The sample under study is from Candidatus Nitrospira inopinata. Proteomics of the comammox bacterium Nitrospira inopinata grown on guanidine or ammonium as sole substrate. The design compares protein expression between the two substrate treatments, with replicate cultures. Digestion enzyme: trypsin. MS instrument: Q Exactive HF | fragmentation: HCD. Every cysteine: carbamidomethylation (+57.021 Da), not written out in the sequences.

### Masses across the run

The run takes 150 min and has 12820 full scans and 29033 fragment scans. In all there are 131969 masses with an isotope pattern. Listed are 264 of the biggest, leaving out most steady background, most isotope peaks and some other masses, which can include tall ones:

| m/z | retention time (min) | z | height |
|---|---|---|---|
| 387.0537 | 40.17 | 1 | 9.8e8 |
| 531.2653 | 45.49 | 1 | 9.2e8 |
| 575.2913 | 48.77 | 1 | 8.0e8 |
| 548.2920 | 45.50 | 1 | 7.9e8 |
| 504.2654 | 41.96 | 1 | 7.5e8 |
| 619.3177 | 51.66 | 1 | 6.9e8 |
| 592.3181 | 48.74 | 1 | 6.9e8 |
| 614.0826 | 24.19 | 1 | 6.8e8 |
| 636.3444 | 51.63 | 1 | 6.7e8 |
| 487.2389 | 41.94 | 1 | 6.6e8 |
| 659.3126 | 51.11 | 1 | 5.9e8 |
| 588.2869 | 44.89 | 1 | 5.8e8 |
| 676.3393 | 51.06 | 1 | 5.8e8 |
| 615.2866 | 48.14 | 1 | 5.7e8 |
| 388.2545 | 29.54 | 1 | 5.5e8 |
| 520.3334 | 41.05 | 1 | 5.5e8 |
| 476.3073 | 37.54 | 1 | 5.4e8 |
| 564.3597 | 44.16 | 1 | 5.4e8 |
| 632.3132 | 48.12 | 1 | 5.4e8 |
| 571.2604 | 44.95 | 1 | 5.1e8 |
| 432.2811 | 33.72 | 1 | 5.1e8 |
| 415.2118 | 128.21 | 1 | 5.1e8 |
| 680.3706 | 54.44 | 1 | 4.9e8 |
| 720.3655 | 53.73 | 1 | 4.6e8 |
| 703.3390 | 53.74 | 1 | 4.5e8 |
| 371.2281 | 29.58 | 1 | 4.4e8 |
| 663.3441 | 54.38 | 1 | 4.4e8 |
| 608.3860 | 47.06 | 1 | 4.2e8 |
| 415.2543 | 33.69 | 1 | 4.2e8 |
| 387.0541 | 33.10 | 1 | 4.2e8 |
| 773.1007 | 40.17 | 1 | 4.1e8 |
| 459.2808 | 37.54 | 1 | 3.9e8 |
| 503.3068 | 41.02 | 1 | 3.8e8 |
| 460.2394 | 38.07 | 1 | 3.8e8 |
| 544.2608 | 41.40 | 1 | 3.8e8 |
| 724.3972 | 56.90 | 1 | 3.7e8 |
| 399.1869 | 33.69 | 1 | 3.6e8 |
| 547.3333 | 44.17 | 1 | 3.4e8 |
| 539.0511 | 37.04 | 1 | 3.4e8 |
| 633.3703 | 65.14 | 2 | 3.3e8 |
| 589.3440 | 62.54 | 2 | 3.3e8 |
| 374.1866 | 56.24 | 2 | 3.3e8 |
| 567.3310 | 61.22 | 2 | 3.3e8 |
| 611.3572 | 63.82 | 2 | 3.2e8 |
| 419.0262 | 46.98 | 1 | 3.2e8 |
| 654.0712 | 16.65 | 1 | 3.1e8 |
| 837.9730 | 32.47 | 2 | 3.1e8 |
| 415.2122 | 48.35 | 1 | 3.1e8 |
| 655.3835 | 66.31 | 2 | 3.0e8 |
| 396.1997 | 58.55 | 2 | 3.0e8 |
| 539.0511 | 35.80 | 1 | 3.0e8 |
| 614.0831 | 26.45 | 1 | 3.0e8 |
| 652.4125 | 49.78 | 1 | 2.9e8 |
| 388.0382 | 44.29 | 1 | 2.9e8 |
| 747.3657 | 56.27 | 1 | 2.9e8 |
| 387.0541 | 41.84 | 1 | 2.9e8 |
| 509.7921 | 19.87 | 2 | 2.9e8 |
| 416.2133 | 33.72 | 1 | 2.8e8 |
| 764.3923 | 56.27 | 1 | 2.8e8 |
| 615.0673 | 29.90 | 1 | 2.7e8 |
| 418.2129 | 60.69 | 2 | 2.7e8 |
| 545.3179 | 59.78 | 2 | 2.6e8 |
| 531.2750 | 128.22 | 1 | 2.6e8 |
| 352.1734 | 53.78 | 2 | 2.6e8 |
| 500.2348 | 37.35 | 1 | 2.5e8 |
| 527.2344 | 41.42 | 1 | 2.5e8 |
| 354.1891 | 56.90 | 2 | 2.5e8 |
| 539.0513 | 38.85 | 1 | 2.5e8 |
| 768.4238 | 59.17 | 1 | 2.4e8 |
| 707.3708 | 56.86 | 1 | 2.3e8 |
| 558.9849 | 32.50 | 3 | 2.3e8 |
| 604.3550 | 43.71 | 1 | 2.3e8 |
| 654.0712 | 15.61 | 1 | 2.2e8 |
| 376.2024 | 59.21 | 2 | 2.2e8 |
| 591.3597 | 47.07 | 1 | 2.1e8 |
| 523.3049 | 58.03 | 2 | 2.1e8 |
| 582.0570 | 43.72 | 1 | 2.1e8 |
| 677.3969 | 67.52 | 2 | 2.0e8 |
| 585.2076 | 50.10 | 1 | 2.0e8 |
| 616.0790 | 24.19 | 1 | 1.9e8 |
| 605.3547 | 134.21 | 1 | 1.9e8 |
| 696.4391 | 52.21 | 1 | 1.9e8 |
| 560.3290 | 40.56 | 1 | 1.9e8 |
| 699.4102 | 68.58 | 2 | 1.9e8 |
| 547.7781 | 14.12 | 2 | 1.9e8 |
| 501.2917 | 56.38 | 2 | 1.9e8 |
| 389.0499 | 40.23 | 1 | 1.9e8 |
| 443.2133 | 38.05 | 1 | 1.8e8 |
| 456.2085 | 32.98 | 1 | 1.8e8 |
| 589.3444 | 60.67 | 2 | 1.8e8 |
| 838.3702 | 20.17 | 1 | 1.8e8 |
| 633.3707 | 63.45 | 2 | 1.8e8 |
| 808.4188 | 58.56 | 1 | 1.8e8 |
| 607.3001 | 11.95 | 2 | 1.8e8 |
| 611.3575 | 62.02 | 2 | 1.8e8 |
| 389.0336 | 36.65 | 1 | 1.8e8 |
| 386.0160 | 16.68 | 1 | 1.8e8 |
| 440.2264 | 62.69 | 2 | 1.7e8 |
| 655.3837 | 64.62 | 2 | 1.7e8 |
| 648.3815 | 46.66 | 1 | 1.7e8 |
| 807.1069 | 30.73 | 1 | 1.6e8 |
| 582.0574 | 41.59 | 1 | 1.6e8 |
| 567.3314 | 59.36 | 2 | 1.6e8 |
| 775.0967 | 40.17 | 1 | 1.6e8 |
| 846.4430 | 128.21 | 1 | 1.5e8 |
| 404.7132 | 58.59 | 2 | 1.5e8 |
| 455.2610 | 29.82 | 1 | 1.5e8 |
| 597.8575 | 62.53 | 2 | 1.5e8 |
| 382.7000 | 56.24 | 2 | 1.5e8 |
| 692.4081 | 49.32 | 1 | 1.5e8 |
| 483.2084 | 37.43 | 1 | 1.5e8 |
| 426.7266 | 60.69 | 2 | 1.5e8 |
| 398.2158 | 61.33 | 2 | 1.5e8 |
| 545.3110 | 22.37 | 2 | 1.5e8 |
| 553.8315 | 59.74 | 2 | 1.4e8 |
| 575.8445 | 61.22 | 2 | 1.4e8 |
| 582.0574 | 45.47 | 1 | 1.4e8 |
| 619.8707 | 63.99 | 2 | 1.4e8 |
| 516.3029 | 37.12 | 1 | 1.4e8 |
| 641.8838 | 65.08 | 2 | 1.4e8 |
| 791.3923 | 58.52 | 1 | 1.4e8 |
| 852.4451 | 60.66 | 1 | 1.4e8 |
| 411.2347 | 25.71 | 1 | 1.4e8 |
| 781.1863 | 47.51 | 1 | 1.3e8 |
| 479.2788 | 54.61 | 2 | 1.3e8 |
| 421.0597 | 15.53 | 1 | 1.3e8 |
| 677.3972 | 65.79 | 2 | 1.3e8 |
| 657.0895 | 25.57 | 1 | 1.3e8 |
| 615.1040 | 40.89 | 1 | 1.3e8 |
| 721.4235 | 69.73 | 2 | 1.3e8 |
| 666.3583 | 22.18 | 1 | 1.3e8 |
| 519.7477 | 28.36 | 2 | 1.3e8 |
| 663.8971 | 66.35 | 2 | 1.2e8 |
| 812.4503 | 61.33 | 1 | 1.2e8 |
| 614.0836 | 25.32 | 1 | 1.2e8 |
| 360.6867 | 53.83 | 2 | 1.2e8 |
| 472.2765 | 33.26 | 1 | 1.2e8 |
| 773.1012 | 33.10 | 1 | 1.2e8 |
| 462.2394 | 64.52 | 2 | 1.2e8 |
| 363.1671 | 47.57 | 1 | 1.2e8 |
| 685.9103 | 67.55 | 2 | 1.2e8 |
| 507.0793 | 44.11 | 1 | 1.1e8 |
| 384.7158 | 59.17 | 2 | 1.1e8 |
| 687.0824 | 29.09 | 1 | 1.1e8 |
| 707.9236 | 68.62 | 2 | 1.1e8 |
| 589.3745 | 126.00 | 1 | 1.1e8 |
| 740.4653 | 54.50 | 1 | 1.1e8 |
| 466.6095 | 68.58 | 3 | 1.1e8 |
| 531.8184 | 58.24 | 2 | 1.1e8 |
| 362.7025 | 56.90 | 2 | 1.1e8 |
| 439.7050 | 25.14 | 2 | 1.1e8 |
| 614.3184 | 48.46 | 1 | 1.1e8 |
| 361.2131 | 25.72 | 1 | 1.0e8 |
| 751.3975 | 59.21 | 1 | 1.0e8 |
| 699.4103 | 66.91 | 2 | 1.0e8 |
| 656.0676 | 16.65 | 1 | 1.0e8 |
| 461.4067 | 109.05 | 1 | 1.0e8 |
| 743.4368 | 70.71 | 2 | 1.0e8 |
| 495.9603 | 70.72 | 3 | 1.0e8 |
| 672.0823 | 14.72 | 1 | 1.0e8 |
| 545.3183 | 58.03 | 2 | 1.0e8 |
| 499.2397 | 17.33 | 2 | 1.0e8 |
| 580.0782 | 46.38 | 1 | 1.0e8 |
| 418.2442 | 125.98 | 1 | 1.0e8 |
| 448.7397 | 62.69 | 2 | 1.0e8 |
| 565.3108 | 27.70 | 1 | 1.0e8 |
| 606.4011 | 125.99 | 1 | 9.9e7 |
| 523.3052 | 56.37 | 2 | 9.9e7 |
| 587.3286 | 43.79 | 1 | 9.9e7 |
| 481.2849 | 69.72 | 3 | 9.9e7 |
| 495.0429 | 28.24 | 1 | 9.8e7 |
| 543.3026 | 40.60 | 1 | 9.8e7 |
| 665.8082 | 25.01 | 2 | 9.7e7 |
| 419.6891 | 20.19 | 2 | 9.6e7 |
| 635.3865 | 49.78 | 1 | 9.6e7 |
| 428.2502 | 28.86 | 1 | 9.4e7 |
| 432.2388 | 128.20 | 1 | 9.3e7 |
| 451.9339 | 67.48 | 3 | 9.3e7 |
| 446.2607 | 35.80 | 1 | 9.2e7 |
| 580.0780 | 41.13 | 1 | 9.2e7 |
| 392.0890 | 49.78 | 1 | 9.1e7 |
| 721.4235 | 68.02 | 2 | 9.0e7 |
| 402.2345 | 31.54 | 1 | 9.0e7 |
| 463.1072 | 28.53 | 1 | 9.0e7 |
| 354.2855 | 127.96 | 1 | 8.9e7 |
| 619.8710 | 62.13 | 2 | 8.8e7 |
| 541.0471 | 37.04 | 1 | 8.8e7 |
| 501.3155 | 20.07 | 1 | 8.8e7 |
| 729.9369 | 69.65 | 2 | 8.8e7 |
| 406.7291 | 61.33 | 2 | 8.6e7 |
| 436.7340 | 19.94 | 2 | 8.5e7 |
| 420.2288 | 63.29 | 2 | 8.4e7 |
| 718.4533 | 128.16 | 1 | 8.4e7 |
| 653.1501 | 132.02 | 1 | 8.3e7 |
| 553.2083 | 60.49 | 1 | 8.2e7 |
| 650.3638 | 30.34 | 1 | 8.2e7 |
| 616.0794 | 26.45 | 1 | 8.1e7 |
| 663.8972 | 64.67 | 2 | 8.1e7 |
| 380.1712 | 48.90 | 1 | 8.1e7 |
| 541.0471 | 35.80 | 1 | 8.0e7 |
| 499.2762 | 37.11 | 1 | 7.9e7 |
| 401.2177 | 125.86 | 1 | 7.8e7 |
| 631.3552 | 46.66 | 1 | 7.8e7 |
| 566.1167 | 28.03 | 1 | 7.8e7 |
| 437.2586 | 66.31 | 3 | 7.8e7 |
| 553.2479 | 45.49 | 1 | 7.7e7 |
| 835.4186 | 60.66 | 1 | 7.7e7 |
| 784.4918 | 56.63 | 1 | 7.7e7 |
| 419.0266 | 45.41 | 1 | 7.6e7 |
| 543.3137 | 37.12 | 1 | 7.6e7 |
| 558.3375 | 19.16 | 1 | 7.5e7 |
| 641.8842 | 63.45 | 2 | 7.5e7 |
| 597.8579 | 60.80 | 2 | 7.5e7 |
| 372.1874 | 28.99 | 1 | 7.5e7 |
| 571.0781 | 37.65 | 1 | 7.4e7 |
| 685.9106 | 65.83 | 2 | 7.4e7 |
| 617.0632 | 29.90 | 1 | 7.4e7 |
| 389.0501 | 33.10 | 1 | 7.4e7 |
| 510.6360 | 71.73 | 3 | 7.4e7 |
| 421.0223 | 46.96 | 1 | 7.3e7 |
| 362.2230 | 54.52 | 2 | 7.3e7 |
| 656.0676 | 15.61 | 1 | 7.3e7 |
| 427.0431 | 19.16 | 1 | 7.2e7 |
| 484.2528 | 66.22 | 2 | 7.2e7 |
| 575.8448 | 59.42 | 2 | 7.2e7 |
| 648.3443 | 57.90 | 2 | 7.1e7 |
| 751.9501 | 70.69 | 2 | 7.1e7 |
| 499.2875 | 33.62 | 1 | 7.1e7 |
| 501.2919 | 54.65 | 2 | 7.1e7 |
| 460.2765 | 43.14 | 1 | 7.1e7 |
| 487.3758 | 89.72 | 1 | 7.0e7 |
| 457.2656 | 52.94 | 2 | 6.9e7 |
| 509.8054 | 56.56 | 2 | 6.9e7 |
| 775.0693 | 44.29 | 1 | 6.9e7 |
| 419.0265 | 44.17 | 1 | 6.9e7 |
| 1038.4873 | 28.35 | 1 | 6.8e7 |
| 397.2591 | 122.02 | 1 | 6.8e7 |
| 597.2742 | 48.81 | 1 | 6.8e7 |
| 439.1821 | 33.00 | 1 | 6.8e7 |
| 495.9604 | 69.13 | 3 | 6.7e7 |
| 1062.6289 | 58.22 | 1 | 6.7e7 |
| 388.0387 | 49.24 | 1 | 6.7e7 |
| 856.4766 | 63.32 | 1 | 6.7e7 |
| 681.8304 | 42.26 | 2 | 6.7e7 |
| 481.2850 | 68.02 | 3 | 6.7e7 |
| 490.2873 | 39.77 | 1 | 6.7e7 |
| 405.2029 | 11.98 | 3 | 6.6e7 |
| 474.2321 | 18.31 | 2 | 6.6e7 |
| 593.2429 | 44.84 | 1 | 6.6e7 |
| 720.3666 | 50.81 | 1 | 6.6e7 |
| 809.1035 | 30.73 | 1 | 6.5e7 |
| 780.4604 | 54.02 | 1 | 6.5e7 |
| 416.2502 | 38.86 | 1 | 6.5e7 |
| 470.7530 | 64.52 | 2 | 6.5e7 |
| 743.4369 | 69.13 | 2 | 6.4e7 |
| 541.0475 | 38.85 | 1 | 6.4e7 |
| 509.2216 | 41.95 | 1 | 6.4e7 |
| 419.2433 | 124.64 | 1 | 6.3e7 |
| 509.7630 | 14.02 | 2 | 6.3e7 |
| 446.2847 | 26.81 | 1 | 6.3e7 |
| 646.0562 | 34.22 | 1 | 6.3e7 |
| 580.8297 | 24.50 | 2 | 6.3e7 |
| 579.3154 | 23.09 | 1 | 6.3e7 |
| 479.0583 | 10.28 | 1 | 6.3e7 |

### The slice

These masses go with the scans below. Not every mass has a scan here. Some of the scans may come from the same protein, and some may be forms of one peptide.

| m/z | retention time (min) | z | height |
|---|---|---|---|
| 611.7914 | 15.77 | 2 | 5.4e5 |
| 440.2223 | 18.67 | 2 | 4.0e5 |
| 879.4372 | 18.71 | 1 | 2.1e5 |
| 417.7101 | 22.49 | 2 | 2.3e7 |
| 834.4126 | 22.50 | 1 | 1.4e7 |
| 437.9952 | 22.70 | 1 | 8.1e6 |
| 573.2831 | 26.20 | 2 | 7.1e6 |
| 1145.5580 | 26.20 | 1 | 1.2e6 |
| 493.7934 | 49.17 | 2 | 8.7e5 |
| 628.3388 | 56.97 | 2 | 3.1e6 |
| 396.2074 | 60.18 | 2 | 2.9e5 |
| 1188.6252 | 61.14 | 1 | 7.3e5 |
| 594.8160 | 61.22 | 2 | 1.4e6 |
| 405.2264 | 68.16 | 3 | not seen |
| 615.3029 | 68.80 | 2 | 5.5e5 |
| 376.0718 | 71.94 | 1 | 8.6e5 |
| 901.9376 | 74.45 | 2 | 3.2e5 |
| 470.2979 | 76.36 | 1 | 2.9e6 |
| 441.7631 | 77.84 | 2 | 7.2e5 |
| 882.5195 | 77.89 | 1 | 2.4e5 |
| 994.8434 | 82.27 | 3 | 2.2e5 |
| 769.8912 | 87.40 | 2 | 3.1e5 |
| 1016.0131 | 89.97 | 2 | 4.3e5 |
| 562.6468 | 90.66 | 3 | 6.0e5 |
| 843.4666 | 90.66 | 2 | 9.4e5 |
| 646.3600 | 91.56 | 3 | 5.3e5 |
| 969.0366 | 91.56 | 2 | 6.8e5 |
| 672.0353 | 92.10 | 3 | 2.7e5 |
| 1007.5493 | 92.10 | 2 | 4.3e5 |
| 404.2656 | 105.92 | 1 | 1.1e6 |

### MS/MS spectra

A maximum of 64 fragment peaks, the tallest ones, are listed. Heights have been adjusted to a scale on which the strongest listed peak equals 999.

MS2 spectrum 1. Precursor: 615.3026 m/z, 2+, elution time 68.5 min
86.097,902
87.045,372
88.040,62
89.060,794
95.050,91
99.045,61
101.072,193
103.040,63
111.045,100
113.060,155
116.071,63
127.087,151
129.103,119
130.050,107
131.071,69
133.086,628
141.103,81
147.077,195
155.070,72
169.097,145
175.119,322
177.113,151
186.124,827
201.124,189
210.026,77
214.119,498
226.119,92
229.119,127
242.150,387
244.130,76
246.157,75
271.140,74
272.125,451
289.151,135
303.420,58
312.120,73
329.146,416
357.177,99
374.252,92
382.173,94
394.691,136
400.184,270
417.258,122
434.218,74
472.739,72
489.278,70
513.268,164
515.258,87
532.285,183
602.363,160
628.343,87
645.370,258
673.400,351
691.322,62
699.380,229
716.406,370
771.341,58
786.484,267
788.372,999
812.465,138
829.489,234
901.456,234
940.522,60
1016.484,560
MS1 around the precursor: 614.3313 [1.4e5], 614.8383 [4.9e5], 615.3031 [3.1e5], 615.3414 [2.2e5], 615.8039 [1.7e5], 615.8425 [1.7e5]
Best candidate: NVDLPQEMQR (near certain)
Identified fragments: 86.097 imm(L/I) | 88.040 imm(D) | 101.072 imm(Q) | 175.119 y(1) | 186.124 a(2) | 214.119 b(2) | 312.120 b(3)-17 | 329.146 b(3) | 394.691 y(6)^2 | 434.218 y(3) | 691.322 y(5) | 771.341 y(6)-17 | 788.372 y(6) | 901.456 y(7) | 1016.484 y(8)

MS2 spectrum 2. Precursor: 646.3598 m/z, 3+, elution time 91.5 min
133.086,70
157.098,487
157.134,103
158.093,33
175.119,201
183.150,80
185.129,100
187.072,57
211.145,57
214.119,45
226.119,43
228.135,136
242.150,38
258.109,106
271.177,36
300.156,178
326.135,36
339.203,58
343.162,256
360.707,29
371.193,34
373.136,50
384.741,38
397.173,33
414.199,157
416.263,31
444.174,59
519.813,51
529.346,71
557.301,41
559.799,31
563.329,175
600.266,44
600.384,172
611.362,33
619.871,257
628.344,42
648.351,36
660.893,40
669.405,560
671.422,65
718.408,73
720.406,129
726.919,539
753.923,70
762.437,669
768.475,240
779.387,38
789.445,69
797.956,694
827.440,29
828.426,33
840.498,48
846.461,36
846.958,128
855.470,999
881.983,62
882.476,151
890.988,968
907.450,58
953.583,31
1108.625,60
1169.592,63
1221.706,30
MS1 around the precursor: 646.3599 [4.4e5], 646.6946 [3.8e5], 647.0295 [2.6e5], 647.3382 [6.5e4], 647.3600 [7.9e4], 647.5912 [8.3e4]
Best candidate: [Carbamyl]-LADAADVISRNPAALQLR (very likely)
Identified fragments: 157.098 b(1) | 157.134 internal-AL-28 | 158.093 y(1)-17 | 175.119 y(1) | 185.129 internal-AL | 187.072 internal-AD | 228.135 b(2) | 242.150 internal-LQ | 258.109 internal-ADA | 271.177 y(2)-17 | 343.162 b(3) | 373.136 internal-DAAD | 384.741 y(7)^2 | 414.199 b(4) | 416.263 y(3) | 519.813 y(9)^2 | 529.346 y(4) | 563.329 y(10)^2 | 600.266 b(6) | 600.384 y(5) | 611.362 y(11)-17^2 | 619.871 y(11)^2 | 660.893 y(12)-17^2 | 669.405 y(12)^2 | 671.422 y(6) | 718.408 y(13)-17^2 | 726.919 y(13)^2 | 753.923 y(14)-17^2 | 762.437 y(14)^2 | 768.475 y(7) | 789.445 y(15)-17^2 | 797.956 y(15)^2 | 846.461 y(16)-18^2 | 846.958 y(16)-17^2 | 855.470 y(16)^2 | 881.983 b(17)^2 | 882.476 y(17)-17^2 | 890.988 y(17)^2 | 1108.625 y(10)-17 | 1169.592 b(11) | 1221.706 y(11)-17

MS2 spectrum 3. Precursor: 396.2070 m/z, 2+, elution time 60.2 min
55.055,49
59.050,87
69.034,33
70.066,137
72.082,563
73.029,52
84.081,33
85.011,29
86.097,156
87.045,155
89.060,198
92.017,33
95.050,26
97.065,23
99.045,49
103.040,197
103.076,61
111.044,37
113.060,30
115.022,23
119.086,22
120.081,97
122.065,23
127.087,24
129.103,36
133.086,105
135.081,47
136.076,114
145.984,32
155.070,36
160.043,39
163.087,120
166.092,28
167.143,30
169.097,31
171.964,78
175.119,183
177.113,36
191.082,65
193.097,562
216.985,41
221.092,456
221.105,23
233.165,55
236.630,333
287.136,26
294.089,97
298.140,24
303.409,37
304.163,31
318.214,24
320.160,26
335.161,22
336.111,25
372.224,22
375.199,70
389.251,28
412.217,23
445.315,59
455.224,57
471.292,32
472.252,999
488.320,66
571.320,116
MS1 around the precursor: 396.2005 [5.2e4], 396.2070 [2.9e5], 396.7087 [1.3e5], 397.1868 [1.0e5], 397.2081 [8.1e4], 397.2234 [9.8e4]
Best candidate: GYVPAER (very likely)
Identified fragments: 70.066 imm(P) | 72.082 imm(V) | 136.076 imm(Y) | 169.097 internal-PA | 175.119 y(1) | 193.097 a(2) | 221.092 b(2) | 236.630 y(4)^2 | 287.136 y(2)-17 | 298.140 internal-PAE | 304.163 y(2) | 320.160 b(3) | 375.199 y(3) | 455.224 y(4)-17 | 472.252 y(4) | 571.320 y(5)

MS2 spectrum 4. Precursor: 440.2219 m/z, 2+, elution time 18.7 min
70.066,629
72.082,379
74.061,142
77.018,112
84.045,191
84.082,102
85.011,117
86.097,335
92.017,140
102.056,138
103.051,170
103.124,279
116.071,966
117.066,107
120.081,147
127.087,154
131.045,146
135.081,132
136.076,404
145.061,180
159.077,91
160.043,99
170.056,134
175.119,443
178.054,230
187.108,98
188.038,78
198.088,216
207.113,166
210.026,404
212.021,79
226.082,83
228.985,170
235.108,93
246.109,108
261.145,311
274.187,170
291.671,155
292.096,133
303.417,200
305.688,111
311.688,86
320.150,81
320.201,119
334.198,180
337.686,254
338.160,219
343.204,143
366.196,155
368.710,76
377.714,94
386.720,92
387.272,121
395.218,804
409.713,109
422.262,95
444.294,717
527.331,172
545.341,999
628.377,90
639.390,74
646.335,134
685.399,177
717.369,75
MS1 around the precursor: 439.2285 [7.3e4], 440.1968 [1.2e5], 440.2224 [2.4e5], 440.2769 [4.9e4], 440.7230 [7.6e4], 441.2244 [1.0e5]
Best candidate: [Carbamyl]-SGM[Oxidation]TGLVR (very likely)
Identified fragments: 72.082 imm(V) | 74.061 imm(T) | 86.097 imm(L/I) | 103.051 a(1) | 131.045 b(1) | 170.056 b(2)-18 | 175.119 y(1) | 274.187 y(2) | 337.686 y(6)-18^2 | 366.196 y(7)-18^2 | 387.272 y(3) | 444.294 y(4) | 527.331 y(5)-18 | 545.341 y(5) | 628.377 y(6)-64 | 685.399 y(7)-64

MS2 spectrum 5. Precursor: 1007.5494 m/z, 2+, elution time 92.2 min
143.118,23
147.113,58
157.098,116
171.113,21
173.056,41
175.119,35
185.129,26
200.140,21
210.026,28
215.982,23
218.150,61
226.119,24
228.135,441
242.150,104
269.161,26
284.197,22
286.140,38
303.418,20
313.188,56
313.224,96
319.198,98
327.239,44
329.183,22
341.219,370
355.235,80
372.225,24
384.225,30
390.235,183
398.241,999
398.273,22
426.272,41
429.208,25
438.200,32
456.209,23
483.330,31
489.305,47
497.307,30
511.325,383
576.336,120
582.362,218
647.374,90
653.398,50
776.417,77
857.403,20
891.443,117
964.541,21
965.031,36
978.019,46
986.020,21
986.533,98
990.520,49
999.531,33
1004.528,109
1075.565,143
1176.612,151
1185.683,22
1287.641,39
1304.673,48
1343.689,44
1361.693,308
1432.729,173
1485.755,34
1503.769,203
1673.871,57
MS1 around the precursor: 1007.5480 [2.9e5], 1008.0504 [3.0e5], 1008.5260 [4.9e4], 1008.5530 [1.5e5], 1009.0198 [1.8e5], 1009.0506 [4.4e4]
Best candidate: [Carbamyl]-LALGIAAGQTALDEASVATAK (very likely)
Identified fragments: 143.118 internal-LG-28 | 147.113 y(1) | 157.098 b(1) | 171.113 internal-LG | 185.129 internal-AL | 200.140 a(2) | 218.150 y(2) | 228.135 b(2) | 242.150 internal-ALG | 284.197 internal-LGI | 313.188 internal-GIAA | 313.224 a(3) | 319.198 y(3) | 329.183 internal-ASVA | 341.219 b(3) | 355.235 internal-ALGI | 372.225 y(4)-18 | 390.235 y(4) | 398.241 b(4) | 483.330 a(5) | 489.305 y(5) | 511.325 b(5) | 576.336 y(6) | 582.362 b(6) | 647.374 y(7) | 653.398 b(7) | 776.417 y(8) | 891.443 y(9) | 1004.528 y(10) | 1075.565 y(11) | 1176.612 y(12) | 1287.641 y(13)-17 | 1304.673 y(13) | 1343.689 y(14)-18 | 1361.693 y(14) | 1432.729 y(15) | 1485.755 y(16)-18 | 1503.769 y(16) | 1673.871 y(18)

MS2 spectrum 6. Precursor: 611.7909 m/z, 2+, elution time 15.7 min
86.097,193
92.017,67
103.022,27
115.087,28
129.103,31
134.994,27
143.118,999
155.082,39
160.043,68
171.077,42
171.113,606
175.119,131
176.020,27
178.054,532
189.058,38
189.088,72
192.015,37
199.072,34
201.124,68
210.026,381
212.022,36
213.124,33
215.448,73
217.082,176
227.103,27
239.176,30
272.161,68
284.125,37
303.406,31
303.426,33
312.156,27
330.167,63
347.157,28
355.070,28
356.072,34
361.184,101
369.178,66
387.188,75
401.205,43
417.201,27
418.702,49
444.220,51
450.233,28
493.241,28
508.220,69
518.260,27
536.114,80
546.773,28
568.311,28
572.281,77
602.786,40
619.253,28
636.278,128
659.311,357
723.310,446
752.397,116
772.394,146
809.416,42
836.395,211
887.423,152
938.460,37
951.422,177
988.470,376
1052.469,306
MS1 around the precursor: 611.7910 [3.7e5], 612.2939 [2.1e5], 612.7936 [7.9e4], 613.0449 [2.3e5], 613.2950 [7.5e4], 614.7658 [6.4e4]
Best candidate: AVTDLSQM[Oxidation]GER (near certain)
Identified fragments: 86.097 imm(L/I) | 143.118 a(2) | 171.113 b(2) | 175.119 y(1) | 189.088 internal-TD-28 | 199.072 internal-TD-18 | 201.124 internal-VT | 217.082 internal-TD | 272.161 b(3) | 312.156 internal-TDL-18 | 330.167 internal-TDL | 361.184 y(3) | 369.178 b(4)-18 | 387.188 b(4) | 417.201 internal-TDLS | 418.702 y(7)^2 | 444.220 y(4)-64 | 508.220 y(4) | 572.281 y(5)-64 | 602.786 p-18^2 | 619.253 y(5)-17 | 636.278 y(5) | 659.311 y(6)-64 | 723.310 y(6) | 772.394 y(7)-64 | 836.395 y(7) | 887.423 y(8)-64 | 951.422 y(8) | 988.470 y(9)-64 | 1052.469 y(9)

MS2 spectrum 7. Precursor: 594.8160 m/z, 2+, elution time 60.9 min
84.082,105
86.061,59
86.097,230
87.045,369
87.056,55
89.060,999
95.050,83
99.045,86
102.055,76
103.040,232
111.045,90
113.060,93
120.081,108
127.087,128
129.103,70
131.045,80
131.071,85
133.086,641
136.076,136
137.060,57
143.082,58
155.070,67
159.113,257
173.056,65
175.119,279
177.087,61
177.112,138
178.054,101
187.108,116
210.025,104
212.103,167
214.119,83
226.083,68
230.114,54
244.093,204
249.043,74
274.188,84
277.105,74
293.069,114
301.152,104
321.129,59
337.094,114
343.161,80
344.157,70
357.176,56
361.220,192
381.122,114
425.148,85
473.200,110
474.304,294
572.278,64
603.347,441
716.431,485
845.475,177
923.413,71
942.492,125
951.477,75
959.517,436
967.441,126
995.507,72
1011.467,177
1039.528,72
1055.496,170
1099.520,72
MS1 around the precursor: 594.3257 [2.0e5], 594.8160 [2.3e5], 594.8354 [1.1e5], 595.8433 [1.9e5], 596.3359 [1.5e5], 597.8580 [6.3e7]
Best candidate: [Carbamyl]-SVNELELSVR (very likely)
Identified fragments: 86.097 imm(L/I) | 87.056 imm(N) | 102.055 imm(E) | 131.045 b(1) | 175.119 y(1) | 212.103 b(2)-18 | 230.114 b(2) | 274.188 y(2) | 343.161 internal-VNE | 344.157 b(3) | 357.176 internal-NEL | 361.220 y(3) | 473.200 b(4) | 474.304 y(4) | 603.347 y(5) | 716.431 y(6) | 845.475 y(7) | 942.492 y(8)-17 | 959.517 y(8)

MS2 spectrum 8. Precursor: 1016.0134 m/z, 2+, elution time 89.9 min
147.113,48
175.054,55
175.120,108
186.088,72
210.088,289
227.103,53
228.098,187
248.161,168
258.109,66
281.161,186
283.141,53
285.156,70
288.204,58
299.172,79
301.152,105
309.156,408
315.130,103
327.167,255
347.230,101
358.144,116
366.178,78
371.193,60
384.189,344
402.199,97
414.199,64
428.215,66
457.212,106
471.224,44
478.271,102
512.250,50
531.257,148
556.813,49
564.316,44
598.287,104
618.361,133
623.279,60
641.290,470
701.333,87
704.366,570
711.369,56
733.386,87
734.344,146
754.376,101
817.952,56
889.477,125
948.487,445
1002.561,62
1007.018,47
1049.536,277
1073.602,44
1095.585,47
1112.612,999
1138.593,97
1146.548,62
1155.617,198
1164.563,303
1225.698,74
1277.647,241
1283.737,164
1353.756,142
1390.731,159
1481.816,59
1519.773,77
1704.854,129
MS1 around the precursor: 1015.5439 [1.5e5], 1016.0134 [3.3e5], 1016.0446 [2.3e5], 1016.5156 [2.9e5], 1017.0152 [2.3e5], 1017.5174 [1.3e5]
Best candidate: [Carbamyl]-PSVGQELLDTPFPEMVTK (likely)
Identified fragments: 147.113 y(1) | 186.088 internal-GQ | 210.088 b(2)-18 | 227.103 internal-PE | 228.098 b(2) | 248.161 y(2) | 258.109 internal-QE | 285.156 internal-VGQ | 299.172 a(3) | 309.156 b(3)-18 | 315.130 internal-GQE | 327.167 b(3) | 347.230 y(3) | 358.144 internal-PEM | 366.178 b(4)-18 | 371.193 internal-QEL | 384.189 b(4) | 414.199 internal-VGQE | 428.215 internal-GQEL | 457.212 internal-PEMV | 471.224 internal-PFPE | 478.271 y(4) | 512.250 b(5) | 623.279 b(6)-18 | 641.290 b(6) | 701.333 internal-PFPEMV | 704.366 y(6) | 754.376 b(7) | 948.487 y(8) | 1049.536 y(9) | 1146.548 y(10)-18 | 1164.563 y(10) | 1277.647 y(11) | 1390.731 y(12) | 1519.773 y(13) | 1704.854 y(15)

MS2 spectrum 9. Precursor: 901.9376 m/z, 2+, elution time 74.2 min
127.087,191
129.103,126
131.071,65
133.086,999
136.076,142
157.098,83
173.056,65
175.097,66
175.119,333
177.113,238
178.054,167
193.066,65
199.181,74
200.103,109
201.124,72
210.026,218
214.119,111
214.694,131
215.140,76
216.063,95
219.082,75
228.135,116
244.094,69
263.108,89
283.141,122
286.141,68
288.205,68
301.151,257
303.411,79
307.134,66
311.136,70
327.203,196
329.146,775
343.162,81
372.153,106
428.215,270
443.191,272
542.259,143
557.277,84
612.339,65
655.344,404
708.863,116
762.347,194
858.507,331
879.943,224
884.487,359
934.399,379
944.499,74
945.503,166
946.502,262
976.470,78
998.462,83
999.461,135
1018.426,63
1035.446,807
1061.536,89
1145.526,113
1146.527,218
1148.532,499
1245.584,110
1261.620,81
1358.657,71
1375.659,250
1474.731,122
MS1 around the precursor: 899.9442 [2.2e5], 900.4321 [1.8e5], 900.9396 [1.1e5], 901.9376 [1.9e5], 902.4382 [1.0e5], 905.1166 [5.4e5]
Best candidate: [Carbamyl]-DGIVNLITGDNQSSGNR (very likely)
Identified fragments: 173.056 internal-GD | 175.119 y(1) | 214.119 internal-VN | 215.140 internal-IT | 216.063 b(2) | 228.135 internal-NL | 301.151 a(3) | 311.136 b(3)-18 | 327.203 internal-IVN | 329.146 b(3) | 428.215 b(4) | 542.259 b(5) | 655.344 b(6) | 762.347 y(7) | 934.399 y(9) | 1018.426 y(10)-17 | 1035.446 y(10) | 1148.532 y(11) | 1261.620 y(12) | 1375.659 y(13) | 1474.731 y(14)

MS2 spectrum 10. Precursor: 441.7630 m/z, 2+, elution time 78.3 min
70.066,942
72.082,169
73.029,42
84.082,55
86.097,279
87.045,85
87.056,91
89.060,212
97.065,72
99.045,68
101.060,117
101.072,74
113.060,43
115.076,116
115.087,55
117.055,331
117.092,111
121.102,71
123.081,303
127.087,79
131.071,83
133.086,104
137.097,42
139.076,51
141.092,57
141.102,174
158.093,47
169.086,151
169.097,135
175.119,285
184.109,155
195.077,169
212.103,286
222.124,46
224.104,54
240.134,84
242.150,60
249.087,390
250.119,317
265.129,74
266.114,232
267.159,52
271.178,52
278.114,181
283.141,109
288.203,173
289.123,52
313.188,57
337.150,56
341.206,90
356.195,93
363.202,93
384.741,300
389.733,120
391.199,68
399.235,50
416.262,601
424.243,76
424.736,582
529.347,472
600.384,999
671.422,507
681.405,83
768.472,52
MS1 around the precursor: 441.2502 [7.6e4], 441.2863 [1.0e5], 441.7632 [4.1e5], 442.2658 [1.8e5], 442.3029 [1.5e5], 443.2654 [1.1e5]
Relative to scan 2, the neutral mass is about 1054.55 Da lighter. Recurring here: that scan's y(1), y(3), y(4), y(5), y(6), y(7) and y(7)^2.
Best candidate: NPAALQLR (near certain)
Identified fragments: 70.066 imm(P) | 86.097 imm(L/I) | 87.056 a(1) | 101.072 imm(Q) | 141.102 internal-PA-28 | 158.093 y(1)-17 | 169.097 internal-PA | 175.119 y(1) | 184.109 a(2) | 195.077 b(2)-17 | 212.103 b(2) | 240.134 internal-PAA | 242.150 internal-LQ | 265.129 b(3)-18 | 266.114 b(3)-17 | 271.178 y(2)-17 | 283.141 b(3) | 288.203 y(2) | 313.188 internal-ALQ | 337.150 b(4)-17 | 384.741 y(7)^2 | 399.235 y(3)-17 | 416.262 y(3) | 529.347 y(4) | 600.384 y(5) | 671.422 y(6) | 768.472 y(7)

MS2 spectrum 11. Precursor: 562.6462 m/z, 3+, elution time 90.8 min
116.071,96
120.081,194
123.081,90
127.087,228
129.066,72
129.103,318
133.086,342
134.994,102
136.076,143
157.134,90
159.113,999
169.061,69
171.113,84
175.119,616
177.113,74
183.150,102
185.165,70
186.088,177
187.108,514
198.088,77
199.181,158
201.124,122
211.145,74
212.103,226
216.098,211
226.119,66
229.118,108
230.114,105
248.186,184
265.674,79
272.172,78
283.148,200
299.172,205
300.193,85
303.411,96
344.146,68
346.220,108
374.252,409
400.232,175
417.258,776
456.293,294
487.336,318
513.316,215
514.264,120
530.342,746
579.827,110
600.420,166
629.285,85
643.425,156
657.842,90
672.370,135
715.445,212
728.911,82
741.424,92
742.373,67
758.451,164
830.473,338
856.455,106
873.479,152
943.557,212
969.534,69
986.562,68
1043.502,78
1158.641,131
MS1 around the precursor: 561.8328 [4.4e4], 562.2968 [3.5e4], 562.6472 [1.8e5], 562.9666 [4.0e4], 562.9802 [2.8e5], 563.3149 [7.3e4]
Best candidate: SVLGQSQLDDLLAK[Carbamyl]R (very likely) / [Carbamyl]-SVLGQSQLDDLLAKR (long shot)
Same sequence; the site is what is uncertain.
Identified fragments, taking the likeliest candidate: 159.113 a(2) | 171.113 internal-LG | 175.119 y(1) | 186.088 internal-GQ | 187.108 b(2) | 198.088 internal-QS-18 | 201.124 internal-LD-28 | 216.098 internal-QS | 229.118 internal-LD | 265.674 y(4)^2 | 299.172 internal-LGQ | 300.193 b(3) | 344.146 internal-LDD | 346.220 y(2) | 400.232 y(3)-17 | 417.258 y(3) | 513.316 y(4)-17 | 530.342 y(4) | 643.425 y(5) | 741.424 y(6)-17 | 758.451 y(6) | 856.455 y(7)-17 | 873.479 y(7) | 969.534 y(8)-17 | 986.562 y(8) | 1043.502 b(10)

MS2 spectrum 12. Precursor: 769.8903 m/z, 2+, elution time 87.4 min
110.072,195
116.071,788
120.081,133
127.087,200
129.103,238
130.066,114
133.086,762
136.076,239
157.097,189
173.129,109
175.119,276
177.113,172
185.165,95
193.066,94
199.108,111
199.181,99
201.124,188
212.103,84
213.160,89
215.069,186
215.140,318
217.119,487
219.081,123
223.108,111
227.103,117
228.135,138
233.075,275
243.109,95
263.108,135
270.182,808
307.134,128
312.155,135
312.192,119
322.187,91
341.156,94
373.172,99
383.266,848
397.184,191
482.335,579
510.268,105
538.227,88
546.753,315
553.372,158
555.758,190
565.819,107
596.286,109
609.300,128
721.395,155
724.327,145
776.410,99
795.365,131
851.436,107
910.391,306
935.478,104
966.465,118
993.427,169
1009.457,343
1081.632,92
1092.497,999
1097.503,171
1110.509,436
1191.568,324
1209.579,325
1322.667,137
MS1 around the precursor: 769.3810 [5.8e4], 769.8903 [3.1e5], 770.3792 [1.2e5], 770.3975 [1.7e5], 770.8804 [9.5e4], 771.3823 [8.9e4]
Best candidate: GSDIVHDADVTVLTP (near certain)
Identified fragments: 110.072 imm(H) | 116.071 y(1) | 199.108 y(2)-18 | 217.119 y(2) | 312.192 y(3)-18 | 373.172 b(4) | 546.753 b(11)-18^2 | 555.758 b(11)^2 | 596.286 b(12)-18^2 | 609.300 b(6) | 724.327 b(7) | 795.365 b(8) | 910.391 b(9) | 1009.457 b(10) | 1092.497 b(11)-18 | 1110.509 b(11) | 1191.568 b(12)-18 | 1209.579 b(12) | 1322.667 b(13)

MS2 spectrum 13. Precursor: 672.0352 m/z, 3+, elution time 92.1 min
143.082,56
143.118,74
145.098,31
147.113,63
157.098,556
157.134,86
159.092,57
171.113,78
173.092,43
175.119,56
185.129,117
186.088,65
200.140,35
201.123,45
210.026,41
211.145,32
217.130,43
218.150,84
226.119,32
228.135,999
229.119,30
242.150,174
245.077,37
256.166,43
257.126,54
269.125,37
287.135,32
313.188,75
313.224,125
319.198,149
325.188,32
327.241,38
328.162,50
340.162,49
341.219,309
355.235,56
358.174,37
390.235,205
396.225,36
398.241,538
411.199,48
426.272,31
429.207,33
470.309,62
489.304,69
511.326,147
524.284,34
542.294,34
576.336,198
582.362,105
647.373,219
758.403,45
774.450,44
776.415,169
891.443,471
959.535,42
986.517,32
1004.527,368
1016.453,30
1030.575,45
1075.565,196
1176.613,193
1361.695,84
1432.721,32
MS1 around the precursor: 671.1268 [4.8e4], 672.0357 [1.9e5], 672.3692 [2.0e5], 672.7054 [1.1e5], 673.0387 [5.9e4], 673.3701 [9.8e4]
Same neutral mass as scan 5, in a different charge state and at about the same time. Shared peaks include that scan's y(7), y(8), y(9), y(10), y(11), y(12), y(14) and y(15).
Best candidate: [Carbamyl]-LALGIAAGQTALDEASVATAK (very likely)
Identified fragments: 143.082 internal-AA | 143.118 internal-LG-28 | 145.098 internal-TA-28 | 147.113 y(1) | 157.098 b(1) | 157.134 internal-AL-28 | 171.113 internal-LG | 173.092 internal-TA | 185.129 internal-AL | 186.088 internal-GQ | 200.140 a(2) | 201.123 y(2)-17 | 218.150 y(2) | 228.135 b(2) | 229.119 internal-LD | 242.150 internal-ALG | 245.077 internal-DE | 256.166 internal-IAA | 257.126 internal-AGQ | 269.125 internal-GQT-18 | 287.135 internal-GQT | 313.188 internal-GIAA | 313.224 a(3) | 319.198 y(3) | 328.162 internal-AAGQ | 341.219 b(3) | 355.235 internal-ALGI | 358.174 internal-AGQT | 390.235 y(4) | 398.241 b(4) | 489.304 y(5) | 511.326 b(5) | 576.336 y(6) | 582.362 b(6) | 647.373 y(7) | 758.403 y(8)-18 | 776.415 y(8) | 891.443 y(9) | 986.517 y(10)-18 | 1004.527 y(10) | 1075.565 y(11) | 1176.613 y(12) | 1361.695 y(14) | 1432.721 y(15)

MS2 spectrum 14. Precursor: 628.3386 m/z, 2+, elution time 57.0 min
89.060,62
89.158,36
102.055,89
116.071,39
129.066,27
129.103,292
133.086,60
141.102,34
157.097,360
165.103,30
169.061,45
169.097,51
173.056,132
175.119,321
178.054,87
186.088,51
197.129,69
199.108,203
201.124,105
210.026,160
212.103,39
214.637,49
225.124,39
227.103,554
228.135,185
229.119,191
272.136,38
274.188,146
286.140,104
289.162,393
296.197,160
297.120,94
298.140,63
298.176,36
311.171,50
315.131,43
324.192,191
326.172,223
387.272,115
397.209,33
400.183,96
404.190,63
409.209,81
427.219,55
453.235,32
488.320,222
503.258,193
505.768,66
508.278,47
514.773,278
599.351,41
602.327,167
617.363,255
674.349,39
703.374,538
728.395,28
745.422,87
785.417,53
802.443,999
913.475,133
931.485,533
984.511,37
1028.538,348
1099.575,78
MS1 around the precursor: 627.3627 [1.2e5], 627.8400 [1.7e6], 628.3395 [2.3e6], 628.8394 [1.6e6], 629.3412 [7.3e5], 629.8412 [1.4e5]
Best candidate: [Carbamyl]-IAPEVTVVDNR (very likely)
Identified fragments: 102.055 imm(E) | 129.103 a(1) | 141.102 internal-AP-28 | 157.097 b(1) | 169.097 internal-AP | 175.119 y(1) | 199.108 internal-PE-28 | 201.124 internal-VT | 227.103 internal-PE | 228.135 b(2) | 229.119 internal-EV | 272.136 y(2)-17 | 289.162 y(2) | 298.140 internal-APE | 326.172 internal-PEV | 397.209 internal-APEV | 404.190 y(3) | 427.219 internal-PEVT | 503.258 y(4) | 505.768 y(9)-18^2 | 514.773 y(9)^2 | 602.327 y(5) | 703.374 y(6) | 785.417 y(7)-17 | 802.443 y(7) | 913.475 y(8)-18 | 931.485 y(8) | 1028.538 y(9) | 1099.575 y(10)

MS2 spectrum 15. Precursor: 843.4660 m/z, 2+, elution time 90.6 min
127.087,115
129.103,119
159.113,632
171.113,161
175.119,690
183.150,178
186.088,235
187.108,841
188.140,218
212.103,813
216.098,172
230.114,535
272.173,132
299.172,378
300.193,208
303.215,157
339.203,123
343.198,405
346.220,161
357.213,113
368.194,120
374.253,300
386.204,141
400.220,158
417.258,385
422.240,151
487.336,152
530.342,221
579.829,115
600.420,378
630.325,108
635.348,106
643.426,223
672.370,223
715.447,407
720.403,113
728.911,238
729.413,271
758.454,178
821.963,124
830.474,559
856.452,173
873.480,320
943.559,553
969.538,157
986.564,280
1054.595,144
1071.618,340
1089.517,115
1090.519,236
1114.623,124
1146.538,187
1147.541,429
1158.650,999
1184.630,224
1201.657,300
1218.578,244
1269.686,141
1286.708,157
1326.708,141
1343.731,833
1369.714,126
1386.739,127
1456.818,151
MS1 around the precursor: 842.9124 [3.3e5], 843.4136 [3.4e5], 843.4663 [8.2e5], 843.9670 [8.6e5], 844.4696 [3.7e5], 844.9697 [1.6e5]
The same neutral mass and time as scan 11, whose b(3), y(2), y(3), y(4), y(5), y(6), y(7) and y(8) recur. So it is probably the same peptide, though this scan can't settle it alone.
Best candidate: none found

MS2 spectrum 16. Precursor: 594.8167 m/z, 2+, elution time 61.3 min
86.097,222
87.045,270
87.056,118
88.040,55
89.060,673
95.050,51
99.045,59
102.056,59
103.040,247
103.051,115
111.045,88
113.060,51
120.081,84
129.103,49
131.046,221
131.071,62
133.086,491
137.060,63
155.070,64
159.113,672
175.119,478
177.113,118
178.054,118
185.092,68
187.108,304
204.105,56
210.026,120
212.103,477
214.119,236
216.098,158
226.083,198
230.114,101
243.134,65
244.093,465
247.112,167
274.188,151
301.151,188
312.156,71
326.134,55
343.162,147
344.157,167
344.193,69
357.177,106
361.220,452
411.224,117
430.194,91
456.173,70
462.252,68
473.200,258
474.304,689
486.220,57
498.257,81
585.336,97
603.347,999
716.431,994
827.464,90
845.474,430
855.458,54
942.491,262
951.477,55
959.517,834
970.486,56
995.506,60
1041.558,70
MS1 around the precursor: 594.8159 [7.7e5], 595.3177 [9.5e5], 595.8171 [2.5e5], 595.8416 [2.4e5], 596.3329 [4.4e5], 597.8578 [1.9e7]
Same precursor as scan 7 and at about the same time. The peaks in common include scan 7's y(1), y(2), y(3), y(4), y(5), y(6), y(7) and y(8).
Best candidate: [Carbamyl]-SVNELELSVR (very likely)
Identified fragments: 86.097 imm(L/I) | 87.056 imm(N) | 102.056 imm(E) | 103.051 a(1) | 131.046 b(1) | 159.113 internal-SV-28 | 175.119 y(1) | 187.108 internal-SV | 212.103 b(2)-18 | 214.119 internal-VN | 216.098 internal-NE-28 | 226.083 internal-NE-18 | 230.114 b(2) | 243.134 internal-EL | 244.093 internal-NE | 274.188 y(2) | 343.162 internal-VNE | 344.157 b(3) | 344.193 y(3)-17 | 357.177 internal-NEL | 361.220 y(3) | 456.173 b(4)-17 | 473.200 b(4) | 474.304 y(4) | 486.220 internal-NELE | 585.336 y(5)-18 | 603.347 y(5) | 716.431 y(6) | 827.464 y(7)-18 | 845.474 y(7) | 942.491 y(8)-17 | 959.517 y(8) | 1041.558 y(9)-17

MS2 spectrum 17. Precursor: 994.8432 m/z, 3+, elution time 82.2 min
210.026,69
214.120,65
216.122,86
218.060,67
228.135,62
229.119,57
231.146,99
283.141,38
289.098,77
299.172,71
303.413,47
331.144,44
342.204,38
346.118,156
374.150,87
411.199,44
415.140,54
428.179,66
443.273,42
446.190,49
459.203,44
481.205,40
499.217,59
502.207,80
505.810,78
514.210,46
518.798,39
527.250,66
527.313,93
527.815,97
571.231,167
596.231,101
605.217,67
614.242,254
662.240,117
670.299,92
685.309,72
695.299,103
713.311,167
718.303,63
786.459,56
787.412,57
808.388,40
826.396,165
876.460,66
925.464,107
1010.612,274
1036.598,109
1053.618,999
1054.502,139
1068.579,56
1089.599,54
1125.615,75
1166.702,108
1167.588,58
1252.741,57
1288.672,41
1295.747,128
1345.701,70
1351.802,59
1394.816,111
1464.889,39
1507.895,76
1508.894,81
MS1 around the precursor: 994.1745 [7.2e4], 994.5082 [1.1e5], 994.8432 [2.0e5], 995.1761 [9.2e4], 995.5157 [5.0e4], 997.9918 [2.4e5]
Best candidate: VIDVEHELTTAETVVGYGPIAPGDLVMR selected as M+1 (toss-up)
Identified fragments: 787.412 y(7) | 1068.579 y(10) | 1125.615 y(11) | 1288.672 y(12) | 1345.701 y(13)

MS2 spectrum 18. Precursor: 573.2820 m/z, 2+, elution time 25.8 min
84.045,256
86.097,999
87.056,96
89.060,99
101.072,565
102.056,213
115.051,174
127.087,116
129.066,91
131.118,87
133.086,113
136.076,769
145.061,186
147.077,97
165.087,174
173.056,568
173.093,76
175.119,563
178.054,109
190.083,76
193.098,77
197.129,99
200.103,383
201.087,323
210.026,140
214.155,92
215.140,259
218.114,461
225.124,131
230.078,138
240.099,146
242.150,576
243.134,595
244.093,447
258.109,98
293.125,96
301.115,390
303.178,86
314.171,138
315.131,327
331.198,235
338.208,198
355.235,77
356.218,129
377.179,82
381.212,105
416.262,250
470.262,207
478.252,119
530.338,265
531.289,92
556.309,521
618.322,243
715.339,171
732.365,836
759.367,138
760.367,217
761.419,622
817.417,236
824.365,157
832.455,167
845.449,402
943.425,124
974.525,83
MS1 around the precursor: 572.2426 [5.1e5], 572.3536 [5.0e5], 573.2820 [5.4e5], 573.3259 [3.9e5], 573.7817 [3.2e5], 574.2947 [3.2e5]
Best candidate: [Carbamyl]-EQINSDLQR (very likely)
Identified fragments: 84.045 imm(E-18) | 86.097 imm(L/I) | 87.056 imm(N) | 101.072 imm(Q) | 102.056 imm(E) | 145.061 a(1) | 173.056 b(1) | 175.119 y(1) | 301.115 b(2) | 303.178 y(2) | 416.262 y(3) | 478.252 y(8)-18^2 | 531.289 y(4) | 618.322 y(5) | 715.339 y(6)-17 | 732.365 y(6) | 845.449 y(7)

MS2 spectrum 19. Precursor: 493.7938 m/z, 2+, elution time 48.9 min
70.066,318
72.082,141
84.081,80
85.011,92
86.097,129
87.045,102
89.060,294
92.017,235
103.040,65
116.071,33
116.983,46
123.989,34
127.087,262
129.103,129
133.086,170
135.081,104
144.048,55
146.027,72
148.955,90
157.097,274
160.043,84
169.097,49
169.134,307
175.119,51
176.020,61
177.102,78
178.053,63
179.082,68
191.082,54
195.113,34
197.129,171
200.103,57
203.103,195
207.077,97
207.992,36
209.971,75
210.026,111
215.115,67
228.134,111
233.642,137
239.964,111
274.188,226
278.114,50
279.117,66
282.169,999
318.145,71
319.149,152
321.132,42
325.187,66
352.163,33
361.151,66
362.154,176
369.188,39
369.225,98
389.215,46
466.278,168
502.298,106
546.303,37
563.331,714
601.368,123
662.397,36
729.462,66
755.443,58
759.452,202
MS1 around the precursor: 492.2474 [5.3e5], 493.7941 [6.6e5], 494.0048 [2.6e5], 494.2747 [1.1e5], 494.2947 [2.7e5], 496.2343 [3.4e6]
Best candidate: [Carbamyl]-LAPVPPPPR (very likely)
Identified fragments: 70.066 imm(P) | 72.082 imm(V) | 86.097 imm(L/I) | 129.103 a(1) | 157.097 b(1) | 169.097 internal-AP | 169.134 internal-PV-28 | 175.119 y(1) | 195.113 internal-PP | 197.129 internal-PV | 228.134 b(2) | 233.642 y(4)^2 | 282.169 y(5)^2 | 325.187 b(3) | 369.225 y(3) | 466.278 y(4) | 546.303 y(5)-17 | 563.331 y(5) | 662.397 y(6) | 759.452 y(7)

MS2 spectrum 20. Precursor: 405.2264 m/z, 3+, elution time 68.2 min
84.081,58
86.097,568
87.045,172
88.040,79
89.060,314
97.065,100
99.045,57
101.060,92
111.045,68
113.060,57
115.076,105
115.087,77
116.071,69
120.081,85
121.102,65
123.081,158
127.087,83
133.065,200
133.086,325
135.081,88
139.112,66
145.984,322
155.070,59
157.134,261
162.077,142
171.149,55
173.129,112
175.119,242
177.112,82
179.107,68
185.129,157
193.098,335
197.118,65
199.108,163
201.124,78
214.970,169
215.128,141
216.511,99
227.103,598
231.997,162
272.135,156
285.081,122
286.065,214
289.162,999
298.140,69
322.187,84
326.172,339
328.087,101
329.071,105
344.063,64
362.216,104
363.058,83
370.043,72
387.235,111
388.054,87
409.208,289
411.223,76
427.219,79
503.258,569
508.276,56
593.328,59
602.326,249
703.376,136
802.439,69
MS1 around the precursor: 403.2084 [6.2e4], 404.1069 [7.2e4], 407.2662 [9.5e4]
Best candidate: IAPEVTVVDNR selected as M+1 (near certain)
Identified fragments: 86.097 imm(L/I) | 88.040 imm(D) | 157.134 a(2) | 175.119 y(1) | 185.129 b(2) | 272.135 y(2)-17 | 289.162 y(2) | 298.140 internal-APE | 326.172 internal-PEV | 411.223 b(4) | 427.219 internal-PEVT | 503.258 y(4) | 593.328 b(6)-18 | 602.326 y(5) | 703.376 y(6) | 802.439 y(7)

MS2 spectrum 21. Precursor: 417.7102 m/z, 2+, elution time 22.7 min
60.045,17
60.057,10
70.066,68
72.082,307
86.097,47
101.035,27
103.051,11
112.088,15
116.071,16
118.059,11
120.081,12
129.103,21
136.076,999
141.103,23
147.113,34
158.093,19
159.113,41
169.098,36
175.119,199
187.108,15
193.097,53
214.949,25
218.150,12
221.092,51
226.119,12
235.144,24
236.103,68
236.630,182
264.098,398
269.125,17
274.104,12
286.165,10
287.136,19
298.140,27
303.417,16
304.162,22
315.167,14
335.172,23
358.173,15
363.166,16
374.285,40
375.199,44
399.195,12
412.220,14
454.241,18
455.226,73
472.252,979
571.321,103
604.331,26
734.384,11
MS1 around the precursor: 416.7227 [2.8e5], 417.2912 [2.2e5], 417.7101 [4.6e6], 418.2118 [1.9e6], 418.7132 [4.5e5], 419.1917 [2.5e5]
Relative to scan 3, the neutral mass is about 43.01 Da heavier. Recurring here: scan 3's y(1), y(2), y(3), y(4), y(4)^2 and y(5). Shifted by that mass: scan 3's b(2) to 264.098, b(3) to 363.166.
Best candidate: [Carbamyl]-GYVPAER (very likely)
Identified fragments: 70.066 imm(P) | 72.082 imm(V) | 101.035 b(1) | 112.088 imm(R-17) | 136.076 imm(Y) | 141.103 internal-PA-28 | 158.093 y(1)-17 | 169.098 internal-PA | 175.119 y(1) | 236.103 a(2) | 236.630 y(4)^2 | 264.098 b(2) | 286.165 y(5)^2 | 287.136 y(2)-17 | 298.140 internal-PAE | 304.162 y(2) | 335.172 a(3) | 358.173 y(3)-17 | 363.166 b(3) | 375.199 y(3) | 454.241 y(4)-18 | 455.226 y(4)-17 | 472.252 y(4) | 571.321 y(5) | 734.384 y(6)

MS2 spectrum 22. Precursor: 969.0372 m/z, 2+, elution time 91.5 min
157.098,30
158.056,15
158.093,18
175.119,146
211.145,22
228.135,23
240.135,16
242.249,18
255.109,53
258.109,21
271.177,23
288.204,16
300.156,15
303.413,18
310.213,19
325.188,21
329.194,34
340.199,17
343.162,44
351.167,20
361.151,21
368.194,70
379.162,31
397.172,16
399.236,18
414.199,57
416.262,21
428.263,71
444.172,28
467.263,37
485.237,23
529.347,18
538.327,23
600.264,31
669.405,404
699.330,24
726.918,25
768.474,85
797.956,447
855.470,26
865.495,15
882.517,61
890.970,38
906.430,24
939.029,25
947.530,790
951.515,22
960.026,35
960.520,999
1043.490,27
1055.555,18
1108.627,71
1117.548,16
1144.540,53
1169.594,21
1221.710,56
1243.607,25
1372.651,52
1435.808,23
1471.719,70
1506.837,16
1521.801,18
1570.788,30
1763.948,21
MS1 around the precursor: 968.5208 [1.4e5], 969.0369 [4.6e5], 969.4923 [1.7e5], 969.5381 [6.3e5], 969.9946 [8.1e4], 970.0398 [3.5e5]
Same neutral mass as scan 2, in a different charge state and at about the same time. The peaks in common include scan 2's y(1), y(3), y(4), y(7), y(12)^2, y(13)^2, y(15)^2 and y(16)^2.
Best candidate: [Carbamyl]-LADAADVISRNPAALQLR (very likely)
Identified fragments: 157.098 b(1) | 158.093 y(1)-17 | 175.119 y(1) | 228.135 b(2) | 240.135 internal-PAA | 258.109 internal-ADA | 271.177 y(2)-17 | 288.204 y(2) | 343.162 b(3) | 399.236 y(3)-17 | 414.199 b(4) | 416.262 y(3) | 485.237 b(5) | 529.347 y(4) | 600.264 b(6) | 669.405 y(12)^2 | 699.330 b(7) | 726.918 y(13)^2 | 768.474 y(7) | 797.956 y(15)^2 | 855.470 y(16)^2 | 865.495 y(8)-17 | 882.517 y(8) | 960.026 p-18^2 | 960.520 p-17^2 | 1055.555 b(10) | 1108.627 y(10)-17 | 1169.594 b(11) | 1221.710 y(11)-17 | 1435.808 y(13)-17 | 1506.837 y(14)-17 | 1521.801 b(15) | 1763.948 y(17)-17

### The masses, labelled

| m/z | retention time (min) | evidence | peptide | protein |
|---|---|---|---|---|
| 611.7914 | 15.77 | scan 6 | AVTDLSQM[Oxidation]GER | rph |
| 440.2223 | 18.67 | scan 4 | [Carbamyl]-SGM[Oxidation]TGLVR | rph |
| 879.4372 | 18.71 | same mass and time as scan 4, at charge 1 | [Carbamyl]-SGM[Oxidation]TGLVR | rph |
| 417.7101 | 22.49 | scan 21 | [Carbamyl]-GYVPAER | rpoA |
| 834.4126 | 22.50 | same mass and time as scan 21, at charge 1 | [Carbamyl]-GYVPAER | rpoA |
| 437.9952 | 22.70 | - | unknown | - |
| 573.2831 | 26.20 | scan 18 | [Carbamyl]-EQINSDLQR | Protein QmcA (A0A0S4KSJ5) |
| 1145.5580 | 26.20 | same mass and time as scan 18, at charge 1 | [Carbamyl]-EQINSDLQR | Protein QmcA (A0A0S4KSJ5) |
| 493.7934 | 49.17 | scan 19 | [Carbamyl]-LAPVPPPPR | DUF2589 domain-containing protein (A0A0S4KUK3) |
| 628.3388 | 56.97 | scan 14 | [Carbamyl]-IAPEVTVVDNR | DUF2589 domain-containing protein (A0A0S4KUK3) |
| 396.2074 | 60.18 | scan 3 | GYVPAER | rpoA |
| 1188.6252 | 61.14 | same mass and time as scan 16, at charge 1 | [Carbamyl]-SVNELELSVR | rpoA |
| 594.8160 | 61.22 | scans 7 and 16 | [Carbamyl]-SVNELELSVR | rpoA |
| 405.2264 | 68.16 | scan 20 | IAPEVTVVDNR selected as M+1 | DUF2589 domain-containing protein (A0A0S4KUK3) |
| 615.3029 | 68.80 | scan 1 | NVDLPQEMQR | Protein QmcA (A0A0S4KSJ5) |
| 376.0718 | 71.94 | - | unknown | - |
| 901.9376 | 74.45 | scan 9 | [Carbamyl]-DGIVNLITGDNQSSGNR | OmpA-like domain-containing protein (A0A0S4KRY6) |
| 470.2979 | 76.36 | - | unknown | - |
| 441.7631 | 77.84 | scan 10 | NPAALQLR | Protein QmcA (A0A0S4KSJ5) |
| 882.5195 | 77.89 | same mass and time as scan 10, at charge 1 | NPAALQLR | Protein QmcA (A0A0S4KSJ5) |
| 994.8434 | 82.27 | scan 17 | VIDVEHELTTAETVVGYGPIAPGDLVMR selected as M+1 (uncertain) | OmpA-like domain-containing protein (A0A0S4KRY6), if the peptide is right |
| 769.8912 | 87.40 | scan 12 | GSDIVHDADVTVLTP | rpoA |
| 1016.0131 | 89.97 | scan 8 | [Carbamyl]-PSVGQELLDTPFPEMVTK (uncertain) | DUF2589 domain-containing protein (A0A0S4KUK3), if the peptide is right |
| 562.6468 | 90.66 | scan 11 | SVLGQSQLDDLLAK[Carbamyl]R (site uncertain) | Protein QmcA (A0A0S4KSJ5) |
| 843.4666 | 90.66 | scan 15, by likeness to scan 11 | SVLGQSQLDDLLAK[Carbamyl]R (site uncertain) | Protein QmcA (A0A0S4KSJ5) |
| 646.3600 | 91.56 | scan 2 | [Carbamyl]-LADAADVISRNPAALQLR | Protein QmcA (A0A0S4KSJ5) |
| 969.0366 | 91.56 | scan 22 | [Carbamyl]-LADAADVISRNPAALQLR | Protein QmcA (A0A0S4KSJ5) |
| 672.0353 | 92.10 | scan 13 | [Carbamyl]-LALGIAAGQTALDEASVATAK | DUF2589 domain-containing protein (A0A0S4KUK3) |
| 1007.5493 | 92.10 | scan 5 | [Carbamyl]-LALGIAAGQTALDEASVATAK | DUF2589 domain-containing protein (A0A0S4KUK3) |
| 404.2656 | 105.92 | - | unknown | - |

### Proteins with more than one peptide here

- Scans 1, 2, 10, 11, 18 and 22: 5 peptides of Protein QmcA (NITINOP_1306, A0A0S4KSJ5, Candidatus Nitrospira). These scans cover residues 123-146, 166-175 and 204-221 of its 259 residues.
- Scans 3, 7, 12, 16 and 21: 3 peptides of DNA-directed RNA polymerase subunit alpha (rpoA, A0A0S4KU95, Candidatus Nitrospira). These scans cover residues 130-144, 168-174 and 274-283 of its 349 residues.
- Scans 4 and 6: 2 peptides of Ribonuclease PH (rph, A0A0S4KVY6, Candidatus Nitrospira). These scans cover residues 2-9 and 107-117 of its 247 residues.
- Scans 5, 13, 14, 19 and 20: 3 peptides of DUF2589 domain-containing protein (NITINOP_2017, A0A0S4KUK3, Candidatus Nitrospira). These scans cover residues 20-40 and 149-168 of its 173 residues. Scan 8 may belong here too.